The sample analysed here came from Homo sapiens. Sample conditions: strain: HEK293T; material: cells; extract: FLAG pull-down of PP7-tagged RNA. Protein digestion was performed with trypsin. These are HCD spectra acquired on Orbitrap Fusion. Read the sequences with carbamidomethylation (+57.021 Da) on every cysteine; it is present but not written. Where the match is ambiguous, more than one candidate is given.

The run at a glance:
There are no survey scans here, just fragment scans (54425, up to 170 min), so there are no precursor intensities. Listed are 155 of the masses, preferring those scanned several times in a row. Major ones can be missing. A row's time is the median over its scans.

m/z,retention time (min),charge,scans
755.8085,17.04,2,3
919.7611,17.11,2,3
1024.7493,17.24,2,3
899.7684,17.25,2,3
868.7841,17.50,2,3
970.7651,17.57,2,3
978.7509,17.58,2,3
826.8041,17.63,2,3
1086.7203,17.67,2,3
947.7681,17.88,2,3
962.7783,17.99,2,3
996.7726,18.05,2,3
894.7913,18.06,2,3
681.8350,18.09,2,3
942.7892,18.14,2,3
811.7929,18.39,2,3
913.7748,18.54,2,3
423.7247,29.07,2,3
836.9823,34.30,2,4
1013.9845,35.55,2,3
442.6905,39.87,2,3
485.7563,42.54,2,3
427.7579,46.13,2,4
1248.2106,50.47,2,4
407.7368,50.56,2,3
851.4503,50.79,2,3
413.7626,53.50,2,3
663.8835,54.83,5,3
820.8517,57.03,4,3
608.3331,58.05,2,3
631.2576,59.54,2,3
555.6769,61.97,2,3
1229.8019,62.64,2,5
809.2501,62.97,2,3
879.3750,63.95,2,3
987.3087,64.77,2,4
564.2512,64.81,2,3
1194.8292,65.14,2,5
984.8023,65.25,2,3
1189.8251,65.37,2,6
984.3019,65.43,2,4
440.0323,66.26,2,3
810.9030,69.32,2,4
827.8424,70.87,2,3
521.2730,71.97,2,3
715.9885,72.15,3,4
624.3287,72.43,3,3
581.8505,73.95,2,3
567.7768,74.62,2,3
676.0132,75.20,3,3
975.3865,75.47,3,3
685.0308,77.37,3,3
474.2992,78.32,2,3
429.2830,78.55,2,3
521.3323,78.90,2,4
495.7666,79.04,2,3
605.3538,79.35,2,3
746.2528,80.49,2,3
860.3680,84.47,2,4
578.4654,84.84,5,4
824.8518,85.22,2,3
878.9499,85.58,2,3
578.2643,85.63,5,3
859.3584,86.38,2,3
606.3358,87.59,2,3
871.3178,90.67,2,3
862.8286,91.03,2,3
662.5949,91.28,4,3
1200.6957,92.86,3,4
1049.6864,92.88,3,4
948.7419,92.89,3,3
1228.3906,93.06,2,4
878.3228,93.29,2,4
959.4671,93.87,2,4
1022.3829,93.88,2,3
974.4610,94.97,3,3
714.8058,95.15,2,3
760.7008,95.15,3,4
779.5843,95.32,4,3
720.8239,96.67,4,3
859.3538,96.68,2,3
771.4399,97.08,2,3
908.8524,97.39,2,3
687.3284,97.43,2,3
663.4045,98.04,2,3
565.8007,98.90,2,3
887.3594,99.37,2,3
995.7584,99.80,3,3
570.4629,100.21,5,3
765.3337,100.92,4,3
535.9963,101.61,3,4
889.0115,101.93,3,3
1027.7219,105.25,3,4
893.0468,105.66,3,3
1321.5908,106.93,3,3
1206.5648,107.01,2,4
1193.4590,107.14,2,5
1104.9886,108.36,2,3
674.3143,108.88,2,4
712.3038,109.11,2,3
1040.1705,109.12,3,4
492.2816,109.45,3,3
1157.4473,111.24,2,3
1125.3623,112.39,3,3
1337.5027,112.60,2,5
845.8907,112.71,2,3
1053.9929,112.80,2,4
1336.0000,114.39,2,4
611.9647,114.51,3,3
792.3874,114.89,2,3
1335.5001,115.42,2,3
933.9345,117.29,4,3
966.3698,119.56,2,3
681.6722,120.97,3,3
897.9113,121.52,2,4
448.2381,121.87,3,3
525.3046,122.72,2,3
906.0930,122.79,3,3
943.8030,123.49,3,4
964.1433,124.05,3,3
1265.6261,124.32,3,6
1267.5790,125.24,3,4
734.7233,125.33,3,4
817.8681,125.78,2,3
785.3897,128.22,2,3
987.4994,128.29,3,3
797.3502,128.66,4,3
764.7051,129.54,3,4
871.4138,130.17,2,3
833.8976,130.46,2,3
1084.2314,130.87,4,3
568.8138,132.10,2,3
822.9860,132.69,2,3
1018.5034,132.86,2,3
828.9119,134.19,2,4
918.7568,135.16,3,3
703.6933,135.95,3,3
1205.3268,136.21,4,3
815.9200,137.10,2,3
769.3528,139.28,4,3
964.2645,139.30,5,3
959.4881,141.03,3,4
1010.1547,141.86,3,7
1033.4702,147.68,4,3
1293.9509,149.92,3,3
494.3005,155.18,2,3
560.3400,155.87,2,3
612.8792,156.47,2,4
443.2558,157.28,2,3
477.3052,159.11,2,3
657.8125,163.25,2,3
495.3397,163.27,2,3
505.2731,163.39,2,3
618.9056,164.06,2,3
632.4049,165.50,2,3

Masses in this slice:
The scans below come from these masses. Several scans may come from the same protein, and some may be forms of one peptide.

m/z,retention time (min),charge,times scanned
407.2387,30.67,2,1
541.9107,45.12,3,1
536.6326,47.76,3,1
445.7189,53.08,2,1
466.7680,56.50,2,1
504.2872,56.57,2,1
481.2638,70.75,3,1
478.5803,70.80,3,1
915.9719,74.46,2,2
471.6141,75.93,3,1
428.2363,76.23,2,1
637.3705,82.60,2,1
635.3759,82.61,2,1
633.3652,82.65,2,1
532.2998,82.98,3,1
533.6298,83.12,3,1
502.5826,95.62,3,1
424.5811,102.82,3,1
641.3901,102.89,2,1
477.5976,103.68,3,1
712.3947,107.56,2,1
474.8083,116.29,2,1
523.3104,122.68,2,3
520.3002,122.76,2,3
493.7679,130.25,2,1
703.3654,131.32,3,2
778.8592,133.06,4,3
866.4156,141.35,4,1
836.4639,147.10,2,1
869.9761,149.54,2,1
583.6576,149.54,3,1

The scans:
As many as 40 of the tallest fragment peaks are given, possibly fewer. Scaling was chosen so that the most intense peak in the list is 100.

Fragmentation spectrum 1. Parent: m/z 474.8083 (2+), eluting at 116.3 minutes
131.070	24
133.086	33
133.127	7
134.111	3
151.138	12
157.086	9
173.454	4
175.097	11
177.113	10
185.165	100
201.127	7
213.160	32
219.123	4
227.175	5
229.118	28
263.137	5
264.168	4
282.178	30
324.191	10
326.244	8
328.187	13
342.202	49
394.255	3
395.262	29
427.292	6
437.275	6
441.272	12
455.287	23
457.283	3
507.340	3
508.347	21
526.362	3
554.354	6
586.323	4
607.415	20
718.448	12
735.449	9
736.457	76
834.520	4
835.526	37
Peptide matches:
- IVEVLLMK[Label:2H(4)]: 99%
Protein: RNA-binding motif protein, X chromosome (RBMX, P38159) (or a close relative)
Peaks accounted for:
133.127,y1-H2O
134.111,y1-NH3
151.138,y1
185.165,a2
213.160,b2
227.175,int LL
229.118,int VE
264.168,y2-H2O
282.178,y2
324.191,b3-H2O
326.244,int VLL
328.187,int VEV
342.202,b3
395.262,y3
441.272,b4
455.287,int EVLL
457.283,int VLLM
508.347,y4
526.362,a5
554.354,b5
607.415,y5
718.448,y6-H2O
736.457,y6
835.526,y7

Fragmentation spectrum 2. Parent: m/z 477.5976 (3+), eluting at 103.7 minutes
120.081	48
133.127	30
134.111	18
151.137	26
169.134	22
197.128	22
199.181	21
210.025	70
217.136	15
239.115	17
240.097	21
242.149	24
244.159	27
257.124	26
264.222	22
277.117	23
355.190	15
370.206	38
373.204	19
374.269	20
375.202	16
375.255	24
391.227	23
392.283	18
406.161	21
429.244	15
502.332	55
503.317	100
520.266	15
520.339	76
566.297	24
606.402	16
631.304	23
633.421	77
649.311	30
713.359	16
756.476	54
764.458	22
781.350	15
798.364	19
Peptide matches:
- EK[Label:2H(4)]FEEMIQQIK[Label:2H(4)]: 99%
Protein: T-complex protein 1 subunit epsilon (CCT5, P48643)
Peaks accounted for:
120.081,imm F
133.127,y1-H2O
134.111,y1-NH3
151.137,y1
242.149,int IQ
244.159,b2-H2O
257.124,int QQ
264.222,y2
277.117,int FE
370.206,int IQQ
374.269,y3-H2O
375.255,y3-NH3
391.227,b3-H2O
392.283,y3
406.161,int FEE
502.332,y4-H2O
503.317,y4-NH3
520.266,b8^2
520.339,y4
633.421,y5
649.311,b5-H2O
764.458,y6
781.350,b6-NH3
798.364,b6

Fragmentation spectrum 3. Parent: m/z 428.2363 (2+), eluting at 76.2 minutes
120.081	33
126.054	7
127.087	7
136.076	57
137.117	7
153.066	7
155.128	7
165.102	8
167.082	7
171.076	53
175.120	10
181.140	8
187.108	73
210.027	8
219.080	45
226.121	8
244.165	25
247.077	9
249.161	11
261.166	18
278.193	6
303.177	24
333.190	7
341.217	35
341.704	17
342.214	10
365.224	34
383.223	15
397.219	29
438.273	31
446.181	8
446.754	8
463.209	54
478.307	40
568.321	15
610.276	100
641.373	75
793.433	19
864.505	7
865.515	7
Peptide matches:
- DVYLSPR[Label:13C(6)]: 99%
Protein: RNA-binding motif protein, X chromosome (RBMX, P38159) (or a close relative)
Peaks accounted for:
136.076,imm Y
181.140,y1
187.108,a2
261.166,y2-NH3
278.193,y2
365.224,y3
478.307,y4
641.373,y5

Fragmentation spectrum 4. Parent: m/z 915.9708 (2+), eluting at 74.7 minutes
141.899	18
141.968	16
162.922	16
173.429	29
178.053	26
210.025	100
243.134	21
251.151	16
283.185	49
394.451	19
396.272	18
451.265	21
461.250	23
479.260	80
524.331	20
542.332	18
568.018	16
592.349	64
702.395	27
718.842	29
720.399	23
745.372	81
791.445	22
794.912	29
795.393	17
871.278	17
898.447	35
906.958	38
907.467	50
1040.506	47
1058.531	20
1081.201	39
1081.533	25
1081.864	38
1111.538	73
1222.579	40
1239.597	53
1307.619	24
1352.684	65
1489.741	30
Peptide matches:
- EIVHIQAGQCGNQIGAK[Label:13C(6)15N(2)]: 50%
- EIVHLQAGQCGNQIGAK[Label:13C(6)15N(2)]: 50%
Protein: Tubulin beta chain (TUBB, P07437) (or a close relative)
Fragments explained for the first candidate:
243.134,b2
251.151,int HI
283.185,y3
396.272,y4
451.265,a4
461.250,b4-H2O
479.260,b4
524.331,y5
592.349,b5
702.395,b6-H2O
720.399,b6
745.372,y14^2
791.445,b7
794.912,y15^2
906.958,precursor-H2O^2
907.467,precursor-NH3^2
1040.506,y10
1111.538,y11
1222.579,y12-NH3
1239.597,y12
1307.619,b12
1352.684,y13
1489.741,y14

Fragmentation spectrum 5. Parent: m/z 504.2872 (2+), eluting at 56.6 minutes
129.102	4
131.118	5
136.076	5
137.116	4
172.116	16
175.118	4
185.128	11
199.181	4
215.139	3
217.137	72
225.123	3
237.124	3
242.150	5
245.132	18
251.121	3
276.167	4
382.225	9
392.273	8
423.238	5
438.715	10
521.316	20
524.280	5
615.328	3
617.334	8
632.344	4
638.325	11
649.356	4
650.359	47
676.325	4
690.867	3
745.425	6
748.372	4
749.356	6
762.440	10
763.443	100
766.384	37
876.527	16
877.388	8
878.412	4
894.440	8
Peptide matches:
- MIIEEAK[Label:13C(6)15N(2)]R[Label:13C(6)15N(4)]: 99%
Protein: T-complex protein 1 subunit epsilon (CCT5, P48643) (or a close relative)
Peaks accounted for:
185.128,y1
217.137,a2
245.132,b2
382.225,y6^2
392.273,y3
521.316,y4
632.344,y5-H2O
650.359,y5
745.425,y6-H2O
763.443,y6
876.527,y7

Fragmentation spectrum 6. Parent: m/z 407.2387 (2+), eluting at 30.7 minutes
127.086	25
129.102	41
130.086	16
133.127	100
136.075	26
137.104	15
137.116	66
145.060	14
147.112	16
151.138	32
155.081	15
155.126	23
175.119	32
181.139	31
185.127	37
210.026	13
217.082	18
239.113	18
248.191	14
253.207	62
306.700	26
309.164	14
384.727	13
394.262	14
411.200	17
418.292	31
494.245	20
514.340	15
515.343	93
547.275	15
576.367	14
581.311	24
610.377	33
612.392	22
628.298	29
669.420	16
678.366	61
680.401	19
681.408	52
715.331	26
Peptide matches:
- SGGPPPK[Label:13C(6)15N(2)]R[Label:13C(6)15N(4)]: 99%
Protein: RNA-binding motif protein, X chromosome (RBMX, P38159)
Peaks accounted for:
145.060,b2
185.127,y1
306.700,y5^2
418.292,y3
515.343,y4
612.392,y5
669.420,y6

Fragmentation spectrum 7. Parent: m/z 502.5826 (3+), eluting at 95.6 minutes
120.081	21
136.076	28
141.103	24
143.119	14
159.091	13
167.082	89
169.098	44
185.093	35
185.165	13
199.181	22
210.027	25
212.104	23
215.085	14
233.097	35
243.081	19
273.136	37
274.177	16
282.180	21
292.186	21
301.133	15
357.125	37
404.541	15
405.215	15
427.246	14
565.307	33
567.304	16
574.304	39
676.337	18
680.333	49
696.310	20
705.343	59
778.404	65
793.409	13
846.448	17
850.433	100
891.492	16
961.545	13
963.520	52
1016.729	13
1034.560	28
Peptide matches:
- EMNPALGIDCLHK[Label:13C(6)15N(2)]: 99%
Protein: T-complex protein 1 subunit epsilon (CCT5, P48643)
Peaks accounted for:
233.097,a2
243.081,b2-H2O
274.177,y2-H2O
282.180,int PAL
292.186,y2
357.125,b3-H2O
565.307,y4
680.333,y5
696.310,b7-NH3
793.409,y6
850.433,y7
963.520,y8
1034.560,y9

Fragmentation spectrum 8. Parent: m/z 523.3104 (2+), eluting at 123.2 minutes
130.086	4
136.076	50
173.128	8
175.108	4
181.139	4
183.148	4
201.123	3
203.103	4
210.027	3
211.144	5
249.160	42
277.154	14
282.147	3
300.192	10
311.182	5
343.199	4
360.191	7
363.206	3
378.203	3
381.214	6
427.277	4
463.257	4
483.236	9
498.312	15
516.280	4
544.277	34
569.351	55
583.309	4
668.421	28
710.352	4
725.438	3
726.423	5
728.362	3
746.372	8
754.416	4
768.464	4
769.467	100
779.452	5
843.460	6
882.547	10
Peptide matches:
- YLTVAAVFR[Label:13C(6)]: 99%
Protein: Tubulin beta chain (TUBB, P07437) (or a close relative)
Peaks accounted for:
136.076,imm Y
173.128,int TV-CO
181.139,y1
201.123,int TV
249.160,a2
277.154,b2
311.182,y2-NH3
343.199,int TVAA
360.191,b3-H2O
378.203,b3
427.277,y3
498.312,y4
569.351,y5
668.421,y6
769.467,y7
882.547,y8

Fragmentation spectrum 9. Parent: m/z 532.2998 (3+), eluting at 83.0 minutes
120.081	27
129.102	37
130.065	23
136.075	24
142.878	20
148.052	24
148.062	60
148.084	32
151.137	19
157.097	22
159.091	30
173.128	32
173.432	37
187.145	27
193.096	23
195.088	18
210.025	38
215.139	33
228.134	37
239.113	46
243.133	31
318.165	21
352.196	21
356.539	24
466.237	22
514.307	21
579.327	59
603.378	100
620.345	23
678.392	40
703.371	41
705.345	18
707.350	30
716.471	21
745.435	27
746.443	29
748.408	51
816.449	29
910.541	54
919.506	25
Peptide matches:
- VGSLDNVGHLPAGGAVK[Label:2H(4)]: 85%
Protein: Microtubule-associated protein 4 (MAP4, P27816)
Peaks accounted for:
129.102,a2
151.137,y1
157.097,b2
228.134,int GAV
603.378,y7
716.471,y8
748.408,y16^2
910.541,y10

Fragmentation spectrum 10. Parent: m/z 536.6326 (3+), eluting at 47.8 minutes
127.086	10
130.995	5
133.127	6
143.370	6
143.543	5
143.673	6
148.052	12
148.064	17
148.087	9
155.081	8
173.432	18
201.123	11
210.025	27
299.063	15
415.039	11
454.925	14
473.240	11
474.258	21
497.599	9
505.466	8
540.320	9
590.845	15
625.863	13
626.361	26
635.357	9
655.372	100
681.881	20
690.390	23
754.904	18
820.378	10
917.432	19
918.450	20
Peptide matches:
- VEQATK[Label:2H(4)]PSFESGR[Label:13C(6)]R[Label:13C(6)]: 90%
Protein: RNA-binding motif protein, X chromosome (RBMX, P38159)
Peaks accounted for:
201.123,a2
474.258,y8^2
540.320,y9^2
590.845,y10^2
626.361,y11^2
681.881,y12-NH3^2
690.390,y12^2
754.904,y13^2

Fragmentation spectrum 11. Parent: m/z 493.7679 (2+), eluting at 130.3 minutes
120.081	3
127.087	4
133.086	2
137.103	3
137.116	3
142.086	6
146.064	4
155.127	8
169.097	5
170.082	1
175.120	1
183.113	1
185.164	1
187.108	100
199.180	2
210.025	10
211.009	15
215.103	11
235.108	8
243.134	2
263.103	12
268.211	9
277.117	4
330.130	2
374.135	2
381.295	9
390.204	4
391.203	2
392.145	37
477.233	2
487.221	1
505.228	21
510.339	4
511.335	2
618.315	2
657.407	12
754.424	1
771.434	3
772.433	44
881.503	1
Peptide matches:
- DVDFELIK[Label:13C(6)15N(2)]: 99%
Protein: T-complex protein 1 subunit epsilon (CCT5, P48643)
Peaks accounted for:
120.081,imm F
137.116,y1-H2O
155.127,y1
187.108,a2
215.103,b2
235.108,int DF-CO
243.134,int EL
263.103,int DF
268.211,y2
277.117,int FE
330.130,b3
374.135,int DFE-H2O
381.295,y3
390.204,int FEL
392.145,int DFE
505.228,int DFEL
510.339,y4
657.407,y5
754.424,y6-H2O
772.433,y6

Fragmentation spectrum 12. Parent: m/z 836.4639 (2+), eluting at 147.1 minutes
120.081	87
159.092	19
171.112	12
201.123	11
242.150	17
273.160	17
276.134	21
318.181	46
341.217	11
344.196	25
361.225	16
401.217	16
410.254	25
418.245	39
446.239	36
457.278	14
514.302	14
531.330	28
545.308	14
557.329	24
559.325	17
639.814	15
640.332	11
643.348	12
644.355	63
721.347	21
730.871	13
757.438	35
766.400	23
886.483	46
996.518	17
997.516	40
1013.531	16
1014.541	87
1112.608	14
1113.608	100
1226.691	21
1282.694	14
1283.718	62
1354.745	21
Peptide matches:
- LGFAGLVQEISFGTTK[Label:2H(4)]: 99%
Protein: T-complex protein 1 subunit epsilon (CCT5, P48643)
Peaks accounted for:
120.081,imm F
171.112,b2
201.123,int IS
242.150,int AGL
276.134,int GFA
318.181,b3
341.217,int LVQ
410.254,y4
418.245,a5
446.239,b5
531.330,a6
559.325,b6
644.355,y6
757.438,y7
886.483,y8
997.516,y9-NH3
1014.541,y9
1113.608,y10
1226.691,y11
1283.718,y12
1354.745,y13

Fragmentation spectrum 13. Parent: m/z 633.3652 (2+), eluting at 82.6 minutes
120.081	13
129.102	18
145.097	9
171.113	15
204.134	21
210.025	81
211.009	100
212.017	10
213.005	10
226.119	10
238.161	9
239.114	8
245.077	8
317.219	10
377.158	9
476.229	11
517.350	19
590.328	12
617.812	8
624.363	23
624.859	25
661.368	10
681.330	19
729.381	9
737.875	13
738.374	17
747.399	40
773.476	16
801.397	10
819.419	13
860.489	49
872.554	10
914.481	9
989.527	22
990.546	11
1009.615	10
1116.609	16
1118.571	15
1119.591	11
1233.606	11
Peptide matches:
- QQHVIETLIGK: 99%
Protein: T-complex protein 1 subunit epsilon (CCT5, P48643)
Peaks accounted for:
129.102,y1-H2O
204.134,y2
239.114,b2-H2O
317.219,y3
377.158,b3-NH3
476.229,b4-NH3
624.363,precursor-H2O^2
624.859,precursor-NH3^2
773.476,y7
872.554,y8
1009.615,y9

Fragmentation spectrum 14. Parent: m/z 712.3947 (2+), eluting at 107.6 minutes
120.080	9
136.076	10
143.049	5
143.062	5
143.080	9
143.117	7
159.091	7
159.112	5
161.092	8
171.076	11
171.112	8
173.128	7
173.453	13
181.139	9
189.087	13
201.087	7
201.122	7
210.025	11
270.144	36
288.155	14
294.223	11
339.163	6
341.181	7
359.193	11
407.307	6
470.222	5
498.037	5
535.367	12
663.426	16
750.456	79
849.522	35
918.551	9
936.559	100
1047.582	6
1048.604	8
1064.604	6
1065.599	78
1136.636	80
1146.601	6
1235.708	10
Peptide matches:
- STVAESVSQQILR[Label:13C(6)]: 99%
Protein: Active regulator of SIRT1 (RPS19BP1, Q86WX3)
Peaks accounted for:
143.117,int VA-CO
161.092,a2
171.076,b2-H2O
171.112,int VA
173.128,int TV-CO
181.139,y1
189.087,b2
201.087,int AE
201.122,int TV
270.144,b3-H2O
288.155,b3
294.223,y2
341.181,b4-H2O
359.193,b4
407.307,y3
470.222,b5-H2O
535.367,y4
663.426,y5
750.456,y6
849.522,y7
918.551,y8-H2O
936.559,y8
1047.582,y9-H2O
1065.599,y9
1136.636,y10
1235.708,y11

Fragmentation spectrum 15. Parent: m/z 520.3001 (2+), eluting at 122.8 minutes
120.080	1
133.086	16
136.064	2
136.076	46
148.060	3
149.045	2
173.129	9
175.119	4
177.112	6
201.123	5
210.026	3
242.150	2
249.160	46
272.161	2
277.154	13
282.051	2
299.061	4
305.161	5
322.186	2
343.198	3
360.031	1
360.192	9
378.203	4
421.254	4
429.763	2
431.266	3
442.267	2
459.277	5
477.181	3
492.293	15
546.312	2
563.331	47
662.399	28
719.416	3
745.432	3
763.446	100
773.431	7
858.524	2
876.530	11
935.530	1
Relative to scan 8, this peptide measures about 6.02 Da lighter. Shared peaks include scan 8's b2 and b3. Moved by the same mass: that scan's y1 to 175.119, y3 to 421.254, y4 to 492.293, y5 to 563.331, y6 to 662.399.
Peptide matches:
- YLTVAAVFR: 99%
Protein: Tubulin beta chain (TUBB, P07437) (or a close relative)
Peaks accounted for:
120.080,imm F
136.076,imm Y
173.129,int TV-CO
175.119,y1
201.123,int TV
242.150,int VAA
249.160,a2
272.161,int TVA
277.154,b2
305.161,y2-NH3
322.186,y2
343.198,int TVAA
360.192,b3-H2O
378.203,b3
421.254,y3
429.763,y8-H2O^2
492.293,y4
563.331,y5
662.399,y6
745.432,y7-H2O
763.446,y7
858.524,y8-H2O
876.530,y8

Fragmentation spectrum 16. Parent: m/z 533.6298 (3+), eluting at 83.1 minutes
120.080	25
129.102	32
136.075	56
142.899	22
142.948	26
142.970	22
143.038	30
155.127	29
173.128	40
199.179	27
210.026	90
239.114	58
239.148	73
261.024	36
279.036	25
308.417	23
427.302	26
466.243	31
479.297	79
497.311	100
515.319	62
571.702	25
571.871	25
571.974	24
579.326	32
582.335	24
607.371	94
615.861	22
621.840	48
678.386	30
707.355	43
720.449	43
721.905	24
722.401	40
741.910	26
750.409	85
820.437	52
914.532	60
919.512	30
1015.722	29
Compared with scan 9, the neutral mass is about 3.99 Da heavier. Shifted by that mass, divided by the ion's charge: that scan's y1 to 155.127, y7 to 607.371, y8 to 720.449, y10 to 914.532, y16^2 to 750.409.
Peptide matches:
- VGSLDNVGHLPAGGAVK[Label:13C(6)15N(2)]: 99%
Protein: Microtubule-associated protein 4 (MAP4, P27816)
Peaks accounted for:
129.102,a2
155.127,y1
607.371,y7
621.840,y13^2
678.386,y14^2
720.449,y8
721.905,y15^2
722.401,y15^2 13C
750.409,y16^2
914.532,y10

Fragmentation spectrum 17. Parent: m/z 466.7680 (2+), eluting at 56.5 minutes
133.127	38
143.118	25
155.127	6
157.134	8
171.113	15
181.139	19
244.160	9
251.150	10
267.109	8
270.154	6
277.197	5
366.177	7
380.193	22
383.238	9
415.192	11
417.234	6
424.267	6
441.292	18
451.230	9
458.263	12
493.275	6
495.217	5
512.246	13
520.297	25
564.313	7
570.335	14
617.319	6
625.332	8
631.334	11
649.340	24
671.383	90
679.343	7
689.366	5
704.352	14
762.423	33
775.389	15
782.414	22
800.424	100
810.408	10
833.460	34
Peptide matches:
- VAIEHLDK[Label:13C(6)15N(2)]: 99%
Protein: T-complex protein 1 subunit epsilon (CCT5, P48643)
Peaks accounted for:
143.118,a2
155.127,y1
171.113,b2
270.154,y2
366.177,int HLD
380.193,int IEH
383.238,y3
417.234,y7^2
451.230,int AIEH
493.275,int IEHL
495.217,int EHLD
520.297,y4
631.334,y5-H2O
649.340,y5
762.423,y6
833.460,y7

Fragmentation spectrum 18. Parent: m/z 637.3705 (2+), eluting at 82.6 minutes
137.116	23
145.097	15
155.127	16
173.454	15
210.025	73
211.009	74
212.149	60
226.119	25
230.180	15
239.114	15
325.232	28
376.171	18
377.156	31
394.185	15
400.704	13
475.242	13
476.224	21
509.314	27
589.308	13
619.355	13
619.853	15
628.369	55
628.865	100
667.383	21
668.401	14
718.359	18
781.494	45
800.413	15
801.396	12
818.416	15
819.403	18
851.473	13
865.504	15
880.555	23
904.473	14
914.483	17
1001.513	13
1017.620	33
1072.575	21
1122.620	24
Compared with scan 13, the neutral mass is about 8.01 Da heavier. Shifted by that mass: that scan's y2 to 212.149, y3 to 325.232, y7 to 781.494, y8 to 880.555, y9 to 1017.620.
Peptide matches:
- QQHVIETLIGK[Label:13C(6)15N(2)]: 99%
Protein: T-complex protein 1 subunit epsilon (CCT5, P48643)
Peaks accounted for:
137.116,y1-H2O
155.127,y1
212.149,y2
239.114,b2-H2O
325.232,y3
376.171,b3-H2O
377.156,b3-NH3
394.185,b3
475.242,b4-H2O
476.224,b4-NH3
509.314,y9^2
589.308,b5-NH3
628.369,precursor-H2O^2
628.865,precursor-NH3^2
668.401,y6
718.359,b6-NH3
781.494,y7
818.416,b7-H2O
819.403,b7-NH3
880.555,y8
1017.620,y9

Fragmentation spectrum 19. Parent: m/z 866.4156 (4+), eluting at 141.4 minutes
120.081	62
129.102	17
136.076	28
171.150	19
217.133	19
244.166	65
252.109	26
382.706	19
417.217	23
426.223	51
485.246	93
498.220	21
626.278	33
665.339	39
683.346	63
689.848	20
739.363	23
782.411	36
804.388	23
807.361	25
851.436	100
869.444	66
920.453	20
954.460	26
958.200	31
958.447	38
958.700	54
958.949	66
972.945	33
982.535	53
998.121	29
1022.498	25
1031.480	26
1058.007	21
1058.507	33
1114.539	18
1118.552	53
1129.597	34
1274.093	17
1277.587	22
Peptide matches:
- VVYGGGAAEISCALAVSQEADK[Label:13C(6)15N(2)]CPTLEQYAMR[Label:13C(6)15N(4)]: 90%
Protein: T-complex protein 1 subunit epsilon (CCT5, P48643)
Peaks accounted for:
136.076,imm Y
171.150,a2
804.388,b9
807.361,y6
920.453,y7
972.945,y16^2
1022.498,y17^2
1058.007,y18^2
1058.507,y18^2 13C
1114.539,y19^2
1118.552,y9

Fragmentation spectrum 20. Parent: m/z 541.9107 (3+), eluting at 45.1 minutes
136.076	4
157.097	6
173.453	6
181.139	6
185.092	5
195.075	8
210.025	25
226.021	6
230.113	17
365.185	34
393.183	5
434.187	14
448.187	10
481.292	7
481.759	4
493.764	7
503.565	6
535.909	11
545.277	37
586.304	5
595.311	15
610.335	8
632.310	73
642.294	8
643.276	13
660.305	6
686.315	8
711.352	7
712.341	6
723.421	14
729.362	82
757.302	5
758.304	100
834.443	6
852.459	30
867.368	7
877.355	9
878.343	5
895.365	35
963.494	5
Peptide matches:
- DR[Label:13C(6)]DYSDHPSGGSYR[Label:13C(6)]: 99%
Protein: RNA-binding motif protein, X chromosome (RBMX, P38159) (or a close relative)
Peaks accounted for:
136.076,imm Y
157.097,int PS-CO
181.139,y1
185.092,int PS
365.185,y7^2
393.183,b3
448.187,b7^2
503.565,y13^3
535.909,precursor-H2O^3
545.277,y5
632.310,y6
643.276,b5
711.352,y7-H2O
712.341,y7-NH3
729.362,y7
758.304,b6
867.368,a7
877.355,b7-H2O
878.343,b7-NH3
895.365,b7

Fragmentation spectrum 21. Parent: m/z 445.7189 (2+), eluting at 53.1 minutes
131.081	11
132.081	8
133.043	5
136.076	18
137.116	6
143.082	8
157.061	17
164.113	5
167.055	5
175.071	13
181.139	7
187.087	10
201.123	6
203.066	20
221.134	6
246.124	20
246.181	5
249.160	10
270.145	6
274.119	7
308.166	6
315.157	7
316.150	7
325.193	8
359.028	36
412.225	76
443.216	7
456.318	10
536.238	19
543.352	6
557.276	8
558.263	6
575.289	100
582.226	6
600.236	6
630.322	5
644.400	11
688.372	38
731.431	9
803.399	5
Peptide matches:
- SDLYSSGR[Label:13C(6)]: 99%
Protein: RNA-binding motif protein, X chromosome (RBMX, P38159)
Peaks accounted for:
136.076,imm Y
164.113,y1-NH3
175.071,a2
181.139,y1
203.066,b2
221.134,y2-NH3
308.166,y3-NH3
316.150,b3
325.193,y3
412.225,y4
557.276,y5-H2O
558.263,y5-NH3
575.289,y5
688.372,y6
803.399,y7

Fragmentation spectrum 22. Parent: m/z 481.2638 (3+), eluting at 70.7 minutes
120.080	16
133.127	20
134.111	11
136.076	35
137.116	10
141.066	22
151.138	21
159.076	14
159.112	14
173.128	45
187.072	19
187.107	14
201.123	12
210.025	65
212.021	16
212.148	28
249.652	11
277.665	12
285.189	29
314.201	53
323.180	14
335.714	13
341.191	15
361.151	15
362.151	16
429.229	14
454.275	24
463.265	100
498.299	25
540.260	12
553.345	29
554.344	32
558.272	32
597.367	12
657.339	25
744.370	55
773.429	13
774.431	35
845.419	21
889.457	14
Peptide matches:
- HK[Label:2H(4)]LDVTSVEDYK[Label:2H(4)]: 99%
Protein: T-complex protein 1 subunit epsilon (CCT5, P48643)
Peaks accounted for:
133.127,y1-H2O
134.111,y1-NH3
136.076,imm Y
151.138,y1
249.652,b4^2
314.201,y2
429.229,y3
498.299,b4
540.260,y4-H2O
558.272,y4
597.367,b5
657.339,y5
744.370,y6
845.419,y7

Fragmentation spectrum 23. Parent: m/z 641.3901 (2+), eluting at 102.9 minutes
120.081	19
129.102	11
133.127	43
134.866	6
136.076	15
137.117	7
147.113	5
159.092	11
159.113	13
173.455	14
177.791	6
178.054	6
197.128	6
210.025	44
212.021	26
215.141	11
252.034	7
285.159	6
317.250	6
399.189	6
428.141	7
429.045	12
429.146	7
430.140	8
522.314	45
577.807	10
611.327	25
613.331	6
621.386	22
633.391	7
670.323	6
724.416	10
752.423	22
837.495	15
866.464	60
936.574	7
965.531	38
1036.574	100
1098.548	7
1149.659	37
Peptide matches:
- K[Label:2H(4)]LAVNMVPFPR[Label:13C(6)]: 99%
Protein: Tubulin beta chain (TUBB, P07437) (or a close relative)
Peaks accounted for:
120.081,imm F
197.128,int VP
285.159,int AVN
317.250,b3
522.314,y4
621.386,y5
752.423,y6
866.464,y7
965.531,y8
1036.574,y9
1149.659,y10

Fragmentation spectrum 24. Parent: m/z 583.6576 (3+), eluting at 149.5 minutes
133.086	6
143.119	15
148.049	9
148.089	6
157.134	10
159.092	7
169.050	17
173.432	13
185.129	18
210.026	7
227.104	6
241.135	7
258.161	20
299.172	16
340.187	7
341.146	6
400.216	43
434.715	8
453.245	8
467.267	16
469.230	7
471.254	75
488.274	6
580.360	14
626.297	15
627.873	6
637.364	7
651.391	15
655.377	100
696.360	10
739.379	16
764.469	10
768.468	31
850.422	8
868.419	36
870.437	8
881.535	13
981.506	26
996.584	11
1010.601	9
Peptide matches:
- WVGGPEIELIAIATGGR[Label:13C(6)15N(4)]: 99%
Protein: T-complex protein 1 subunit epsilon (CCT5, P48643)
Peaks accounted for:
159.092,imm W
185.129,y1
227.104,int PE
258.161,a2
299.172,y3
340.187,int PEI
341.146,int GGPE
400.216,y4
453.245,y5-H2O
469.230,int PEIE
471.254,y5
626.297,b6
637.364,y7-H2O
655.377,y7
739.379,b7
768.468,y8
850.422,b8-H2O
868.419,b8
881.535,y9
981.506,b9
1010.601,y10

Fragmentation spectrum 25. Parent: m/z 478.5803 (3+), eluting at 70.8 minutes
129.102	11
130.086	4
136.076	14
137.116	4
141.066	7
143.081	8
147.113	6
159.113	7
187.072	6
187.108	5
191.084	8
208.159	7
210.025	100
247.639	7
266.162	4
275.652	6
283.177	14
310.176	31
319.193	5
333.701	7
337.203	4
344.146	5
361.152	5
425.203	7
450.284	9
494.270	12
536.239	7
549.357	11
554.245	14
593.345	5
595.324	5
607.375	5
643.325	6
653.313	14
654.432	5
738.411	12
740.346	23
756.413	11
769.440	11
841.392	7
Peptide matches:
- HKLDVTSVEDYK: 99%
Protein: T-complex protein 1 subunit epsilon (CCT5, P48643)
Peaks accounted for:
129.102,y1-H2O
130.086,y1-NH3
136.076,imm Y
147.113,y1
247.639,b4^2
266.162,b2
310.176,y2
344.146,int VED
425.203,y3
494.270,b4
536.239,y4-H2O
554.245,y4
593.345,b5
653.313,y5
740.346,y6
841.392,y7

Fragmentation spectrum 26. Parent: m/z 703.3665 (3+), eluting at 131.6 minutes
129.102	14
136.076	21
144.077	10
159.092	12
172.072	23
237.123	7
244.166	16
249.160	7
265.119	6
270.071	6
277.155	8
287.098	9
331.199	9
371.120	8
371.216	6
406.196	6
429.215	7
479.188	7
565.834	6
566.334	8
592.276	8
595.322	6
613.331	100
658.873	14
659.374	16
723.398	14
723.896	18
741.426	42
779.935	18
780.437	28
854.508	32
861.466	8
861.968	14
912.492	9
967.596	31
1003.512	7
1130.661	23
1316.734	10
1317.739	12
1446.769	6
Peptide matches:
- TLDSGTSEIVKSPRIECSK picked at isotope +1: 60%
Protein: ESF1 homolog (ESF1, Q9H501), if the peptide is right
Peaks accounted for:
129.102,y1-H2O
658.873,y11^2
659.374,y11^2 13C
723.398,y12^2
723.896,y12^2 13C
1003.512,b10
1316.734,y11
1317.739,y11 13C

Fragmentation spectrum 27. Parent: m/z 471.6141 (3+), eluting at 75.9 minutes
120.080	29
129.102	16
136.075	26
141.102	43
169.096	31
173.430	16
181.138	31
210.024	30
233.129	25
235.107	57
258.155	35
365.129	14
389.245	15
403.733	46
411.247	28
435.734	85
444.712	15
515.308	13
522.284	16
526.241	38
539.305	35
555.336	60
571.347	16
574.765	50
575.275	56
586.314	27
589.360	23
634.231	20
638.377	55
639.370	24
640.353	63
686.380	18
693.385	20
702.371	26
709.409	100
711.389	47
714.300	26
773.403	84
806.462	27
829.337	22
Peptide matches:
- K[Label:2H(4)]QQISLATQMVR[Label:13C(6)]: 99%
Protein: T-complex protein 1 subunit epsilon (CCT5, P48643)
Peaks accounted for:
181.138,y1
389.245,b3
403.733,y7-H2O^2
411.247,y3
522.284,y4-NH3
539.305,y4
571.347,b5-H2O
589.360,b5
640.353,y5
693.385,y6-H2O
711.389,y6
806.462,y7-H2O

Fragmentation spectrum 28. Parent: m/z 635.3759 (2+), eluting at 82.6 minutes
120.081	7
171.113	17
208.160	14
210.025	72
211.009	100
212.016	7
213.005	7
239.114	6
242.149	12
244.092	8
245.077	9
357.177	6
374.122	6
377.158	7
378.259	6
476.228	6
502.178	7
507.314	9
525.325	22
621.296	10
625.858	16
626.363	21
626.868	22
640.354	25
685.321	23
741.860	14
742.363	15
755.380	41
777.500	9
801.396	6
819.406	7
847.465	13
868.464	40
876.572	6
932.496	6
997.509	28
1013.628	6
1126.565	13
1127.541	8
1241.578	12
Relative to scan 13, this peptide measures about 4.02 Da heavier. Shifted by that mass: scan 13's y2 to 208.160, y7 to 777.500, y8 to 876.572, y9 to 1013.628.
Peptide matches:
- QQHVIETLIGK[Label:2H(4)]: 80%
Protein: T-complex protein 1 subunit epsilon (CCT5, P48643), if the peptide is right
Peaks accounted for:
208.160,y2
239.114,b2-H2O
377.158,b3-NH3
476.228,b4-NH3
507.314,y9^2
626.363,precursor-H2O^2
626.868,precursor-NH3^2
777.500,y7
819.406,b7-NH3
876.572,y8
932.496,b8-NH3
1013.628,y9

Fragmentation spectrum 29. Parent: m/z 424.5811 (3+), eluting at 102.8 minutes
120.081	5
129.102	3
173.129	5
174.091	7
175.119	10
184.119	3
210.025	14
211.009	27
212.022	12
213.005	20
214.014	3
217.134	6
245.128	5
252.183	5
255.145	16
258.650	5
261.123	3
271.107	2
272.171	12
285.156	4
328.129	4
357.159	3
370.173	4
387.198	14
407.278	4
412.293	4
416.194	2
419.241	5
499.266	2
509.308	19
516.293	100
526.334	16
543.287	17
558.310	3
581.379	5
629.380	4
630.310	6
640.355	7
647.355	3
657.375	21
Peptide matches:
- KLAVNMVPFPR: 99%
Protein: Tubulin beta chain (TUBB, P07437) (or a close relative)
Peaks accounted for:
120.081,imm F
175.119,y1
217.134,int PF-CO
245.128,int PF
255.145,y2-NH3
258.650,y4^2
272.171,y2
285.156,int AVN
412.293,b4
416.194,int AVNM
419.241,y3
499.266,y4-NH3
509.308,b5-NH3
516.293,y4
526.334,b5
629.380,a6
640.355,b6-NH3
657.375,b6

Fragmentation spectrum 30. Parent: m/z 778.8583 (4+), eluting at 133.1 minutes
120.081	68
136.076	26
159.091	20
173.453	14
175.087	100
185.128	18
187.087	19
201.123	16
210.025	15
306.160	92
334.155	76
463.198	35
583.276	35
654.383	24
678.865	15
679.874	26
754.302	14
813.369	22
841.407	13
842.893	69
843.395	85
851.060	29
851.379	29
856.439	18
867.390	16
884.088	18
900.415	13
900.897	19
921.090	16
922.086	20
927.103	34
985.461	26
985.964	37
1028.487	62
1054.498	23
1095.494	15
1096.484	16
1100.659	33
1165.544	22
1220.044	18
Peptide matches:
- FWEVISDEHGIDPTGTYHGDSDLQLDR[Label:13C(6)15N(4)]: 90%
Protein: Tubulin beta chain (TUBB, P07437)
Peaks accounted for:
120.081,imm F
136.076,imm Y
159.091,imm W
185.128,y1
201.123,int IS
306.160,a2
334.155,b2
463.198,b3
583.276,y10^2
654.383,y5
813.369,y22^3
842.893,y15^2
843.395,y15^2 13C
851.060,y23^3
856.439,y7
884.088,y24^3
900.415,y16^2
927.103,y25^3
985.461,y18^2
985.964,y18^2 13C
1028.487,y9
1165.544,y10

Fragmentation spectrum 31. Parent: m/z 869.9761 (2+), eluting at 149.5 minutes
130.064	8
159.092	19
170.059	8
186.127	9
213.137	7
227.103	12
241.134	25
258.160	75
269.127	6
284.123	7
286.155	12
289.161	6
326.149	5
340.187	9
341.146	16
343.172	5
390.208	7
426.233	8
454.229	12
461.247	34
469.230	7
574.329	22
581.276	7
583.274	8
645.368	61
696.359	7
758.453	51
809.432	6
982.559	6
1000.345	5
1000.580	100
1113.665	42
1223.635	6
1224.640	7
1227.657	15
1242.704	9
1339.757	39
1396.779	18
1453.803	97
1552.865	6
Compared with scan 24, this peptide measures about 10.01 Da lighter. Shifted by that mass: scan 24's y3 to 289.161, y4 to 390.208, y5 to 461.247, y7 to 645.368, y8 to 758.453.
Peptide matches:
- WVGGPEIELIAIATGGR: 99%
Protein: T-complex protein 1 subunit epsilon (CCT5, P48643)
Peaks accounted for:
159.092,imm W
227.103,int PE
258.160,a2
284.123,int GPE
286.155,b2
289.161,y3
340.187,int PEI
341.146,int GGPE
343.172,b3
390.208,y4
461.247,y5
469.230,int PEIE
574.329,y6
645.368,y7
758.453,y8
982.559,y10-H2O
1000.580,y10
1113.665,y11
1242.704,y12
1339.757,y13
1396.779,y14
1453.803,y15
1552.865,y16

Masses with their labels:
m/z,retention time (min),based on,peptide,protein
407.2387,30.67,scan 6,SGGPPPK[Label:13C(6)15N(2)]R[Label:13C(6)15N(4)],RBMX
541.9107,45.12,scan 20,DR[Label:13C(6)]DYSDHPSGGSYR[Label:13C(6)],RBMX (or a close relative)
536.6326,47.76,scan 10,VEQATK[Label:2H(4)]PSFESGR[Label:13C(6)]R[Label:13C(6)],RBMX
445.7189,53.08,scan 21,SDLYSSGR[Label:13C(6)],RBMX
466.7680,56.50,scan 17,VAIEHLDK[Label:13C(6)15N(2)],CCT5
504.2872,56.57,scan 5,MIIEEAK[Label:13C(6)15N(2)]R[Label:13C(6)15N(4)],CCT5 (or a close relative)
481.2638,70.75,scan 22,HK[Label:2H(4)]LDVTSVEDYK[Label:2H(4)],CCT5
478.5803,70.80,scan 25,HKLDVTSVEDYK,CCT5
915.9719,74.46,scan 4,EIVHIQAGQCGNQIGAK[Label:13C(6)15N(2)] (I or L uncertain),TUBB (or a close relative)
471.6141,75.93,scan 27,K[Label:2H(4)]QQISLATQMVR[Label:13C(6)],CCT5
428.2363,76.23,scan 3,DVYLSPR[Label:13C(6)],RBMX (or a close relative)
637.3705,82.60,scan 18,QQHVIETLIGK[Label:13C(6)15N(2)],CCT5
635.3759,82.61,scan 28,QQHVIETLIGK[Label:2H(4)] (uncertain),"CCT5, if the peptide is right"
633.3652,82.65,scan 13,QQHVIETLIGK,CCT5
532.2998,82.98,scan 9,VGSLDNVGHLPAGGAVK[Label:2H(4)],MAP4
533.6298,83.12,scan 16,VGSLDNVGHLPAGGAVK[Label:13C(6)15N(2)],MAP4
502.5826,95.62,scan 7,EMNPALGIDCLHK[Label:13C(6)15N(2)],CCT5
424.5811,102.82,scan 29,KLAVNMVPFPR,TUBB (or a close relative)
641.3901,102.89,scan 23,K[Label:2H(4)]LAVNMVPFPR[Label:13C(6)],TUBB (or a close relative)
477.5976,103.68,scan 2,EK[Label:2H(4)]FEEMIQQIK[Label:2H(4)],CCT5
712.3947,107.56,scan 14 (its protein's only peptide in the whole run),STVAESVSQQILR[Label:13C(6)],RPS19BP1 (rests on one peptide)
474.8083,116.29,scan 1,IVEVLLMK[Label:2H(4)],RBMX (or a close relative)
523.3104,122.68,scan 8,YLTVAAVFR[Label:13C(6)],TUBB (or a close relative)
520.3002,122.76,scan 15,YLTVAAVFR,TUBB (or a close relative)
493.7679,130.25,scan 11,DVDFELIK[Label:13C(6)15N(2)],CCT5
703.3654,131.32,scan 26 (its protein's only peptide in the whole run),TLDSGTSEIVKSPRIECSK picked at isotope +1 (uncertain),"ESF1, if the peptide is right (rests on one peptide)"
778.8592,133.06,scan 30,FWEVISDEHGIDPTGTYHGDSDLQLDR[Label:13C(6)15N(4)],TUBB
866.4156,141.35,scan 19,VVYGGGAAEISCALAVSQEADK[Label:13C(6)15N(2)]CPTLEQYAMR[Label:13C(6)15N(4)],CCT5
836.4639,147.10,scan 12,LGFAGLVQEISFGTTK[Label:2H(4)],CCT5
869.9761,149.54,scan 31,WVGGPEIELIAIATGGR,CCT5
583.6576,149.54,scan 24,WVGGPEIELIAIATGGR[Label:13C(6)15N(4)],CCT5

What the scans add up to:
- Scans 1, 3, 6, 10, 20 and 21: 6 peptides of RNA-binding motif protein, X chromosome (RBMX, P38159). These scans cover residues 34-41, 81-94, 157-164, 204-210, 269-282 and 332-339 of its 391 residues. 3 of the peptides could also come from a close relative.
- Scans 2, 5, 7, 11, 12, 13, 17, 18, 19, 22, 24, 25, 27 and 31: 11 peptides of T-complex protein 1 subunit epsilon (CCT5, P48643). These scans cover residues 143-150, 203-210, 264-275, 283-293, 324-340, 353-368, 393-400, 418-449, 484-496 and 503-525 of its 541 residues. 1 of the peptides could also come from a close relative. Scan 28 may belong here too.
- Scans 4, 8, 15, 23, 29 and 30: 4 peptides of Tubulin beta chain (TUBB, P07437). These scans cover residues 3-46, 252-262 and 310-318 of its 444 residues. 3 of the peptides could also come from a close relative.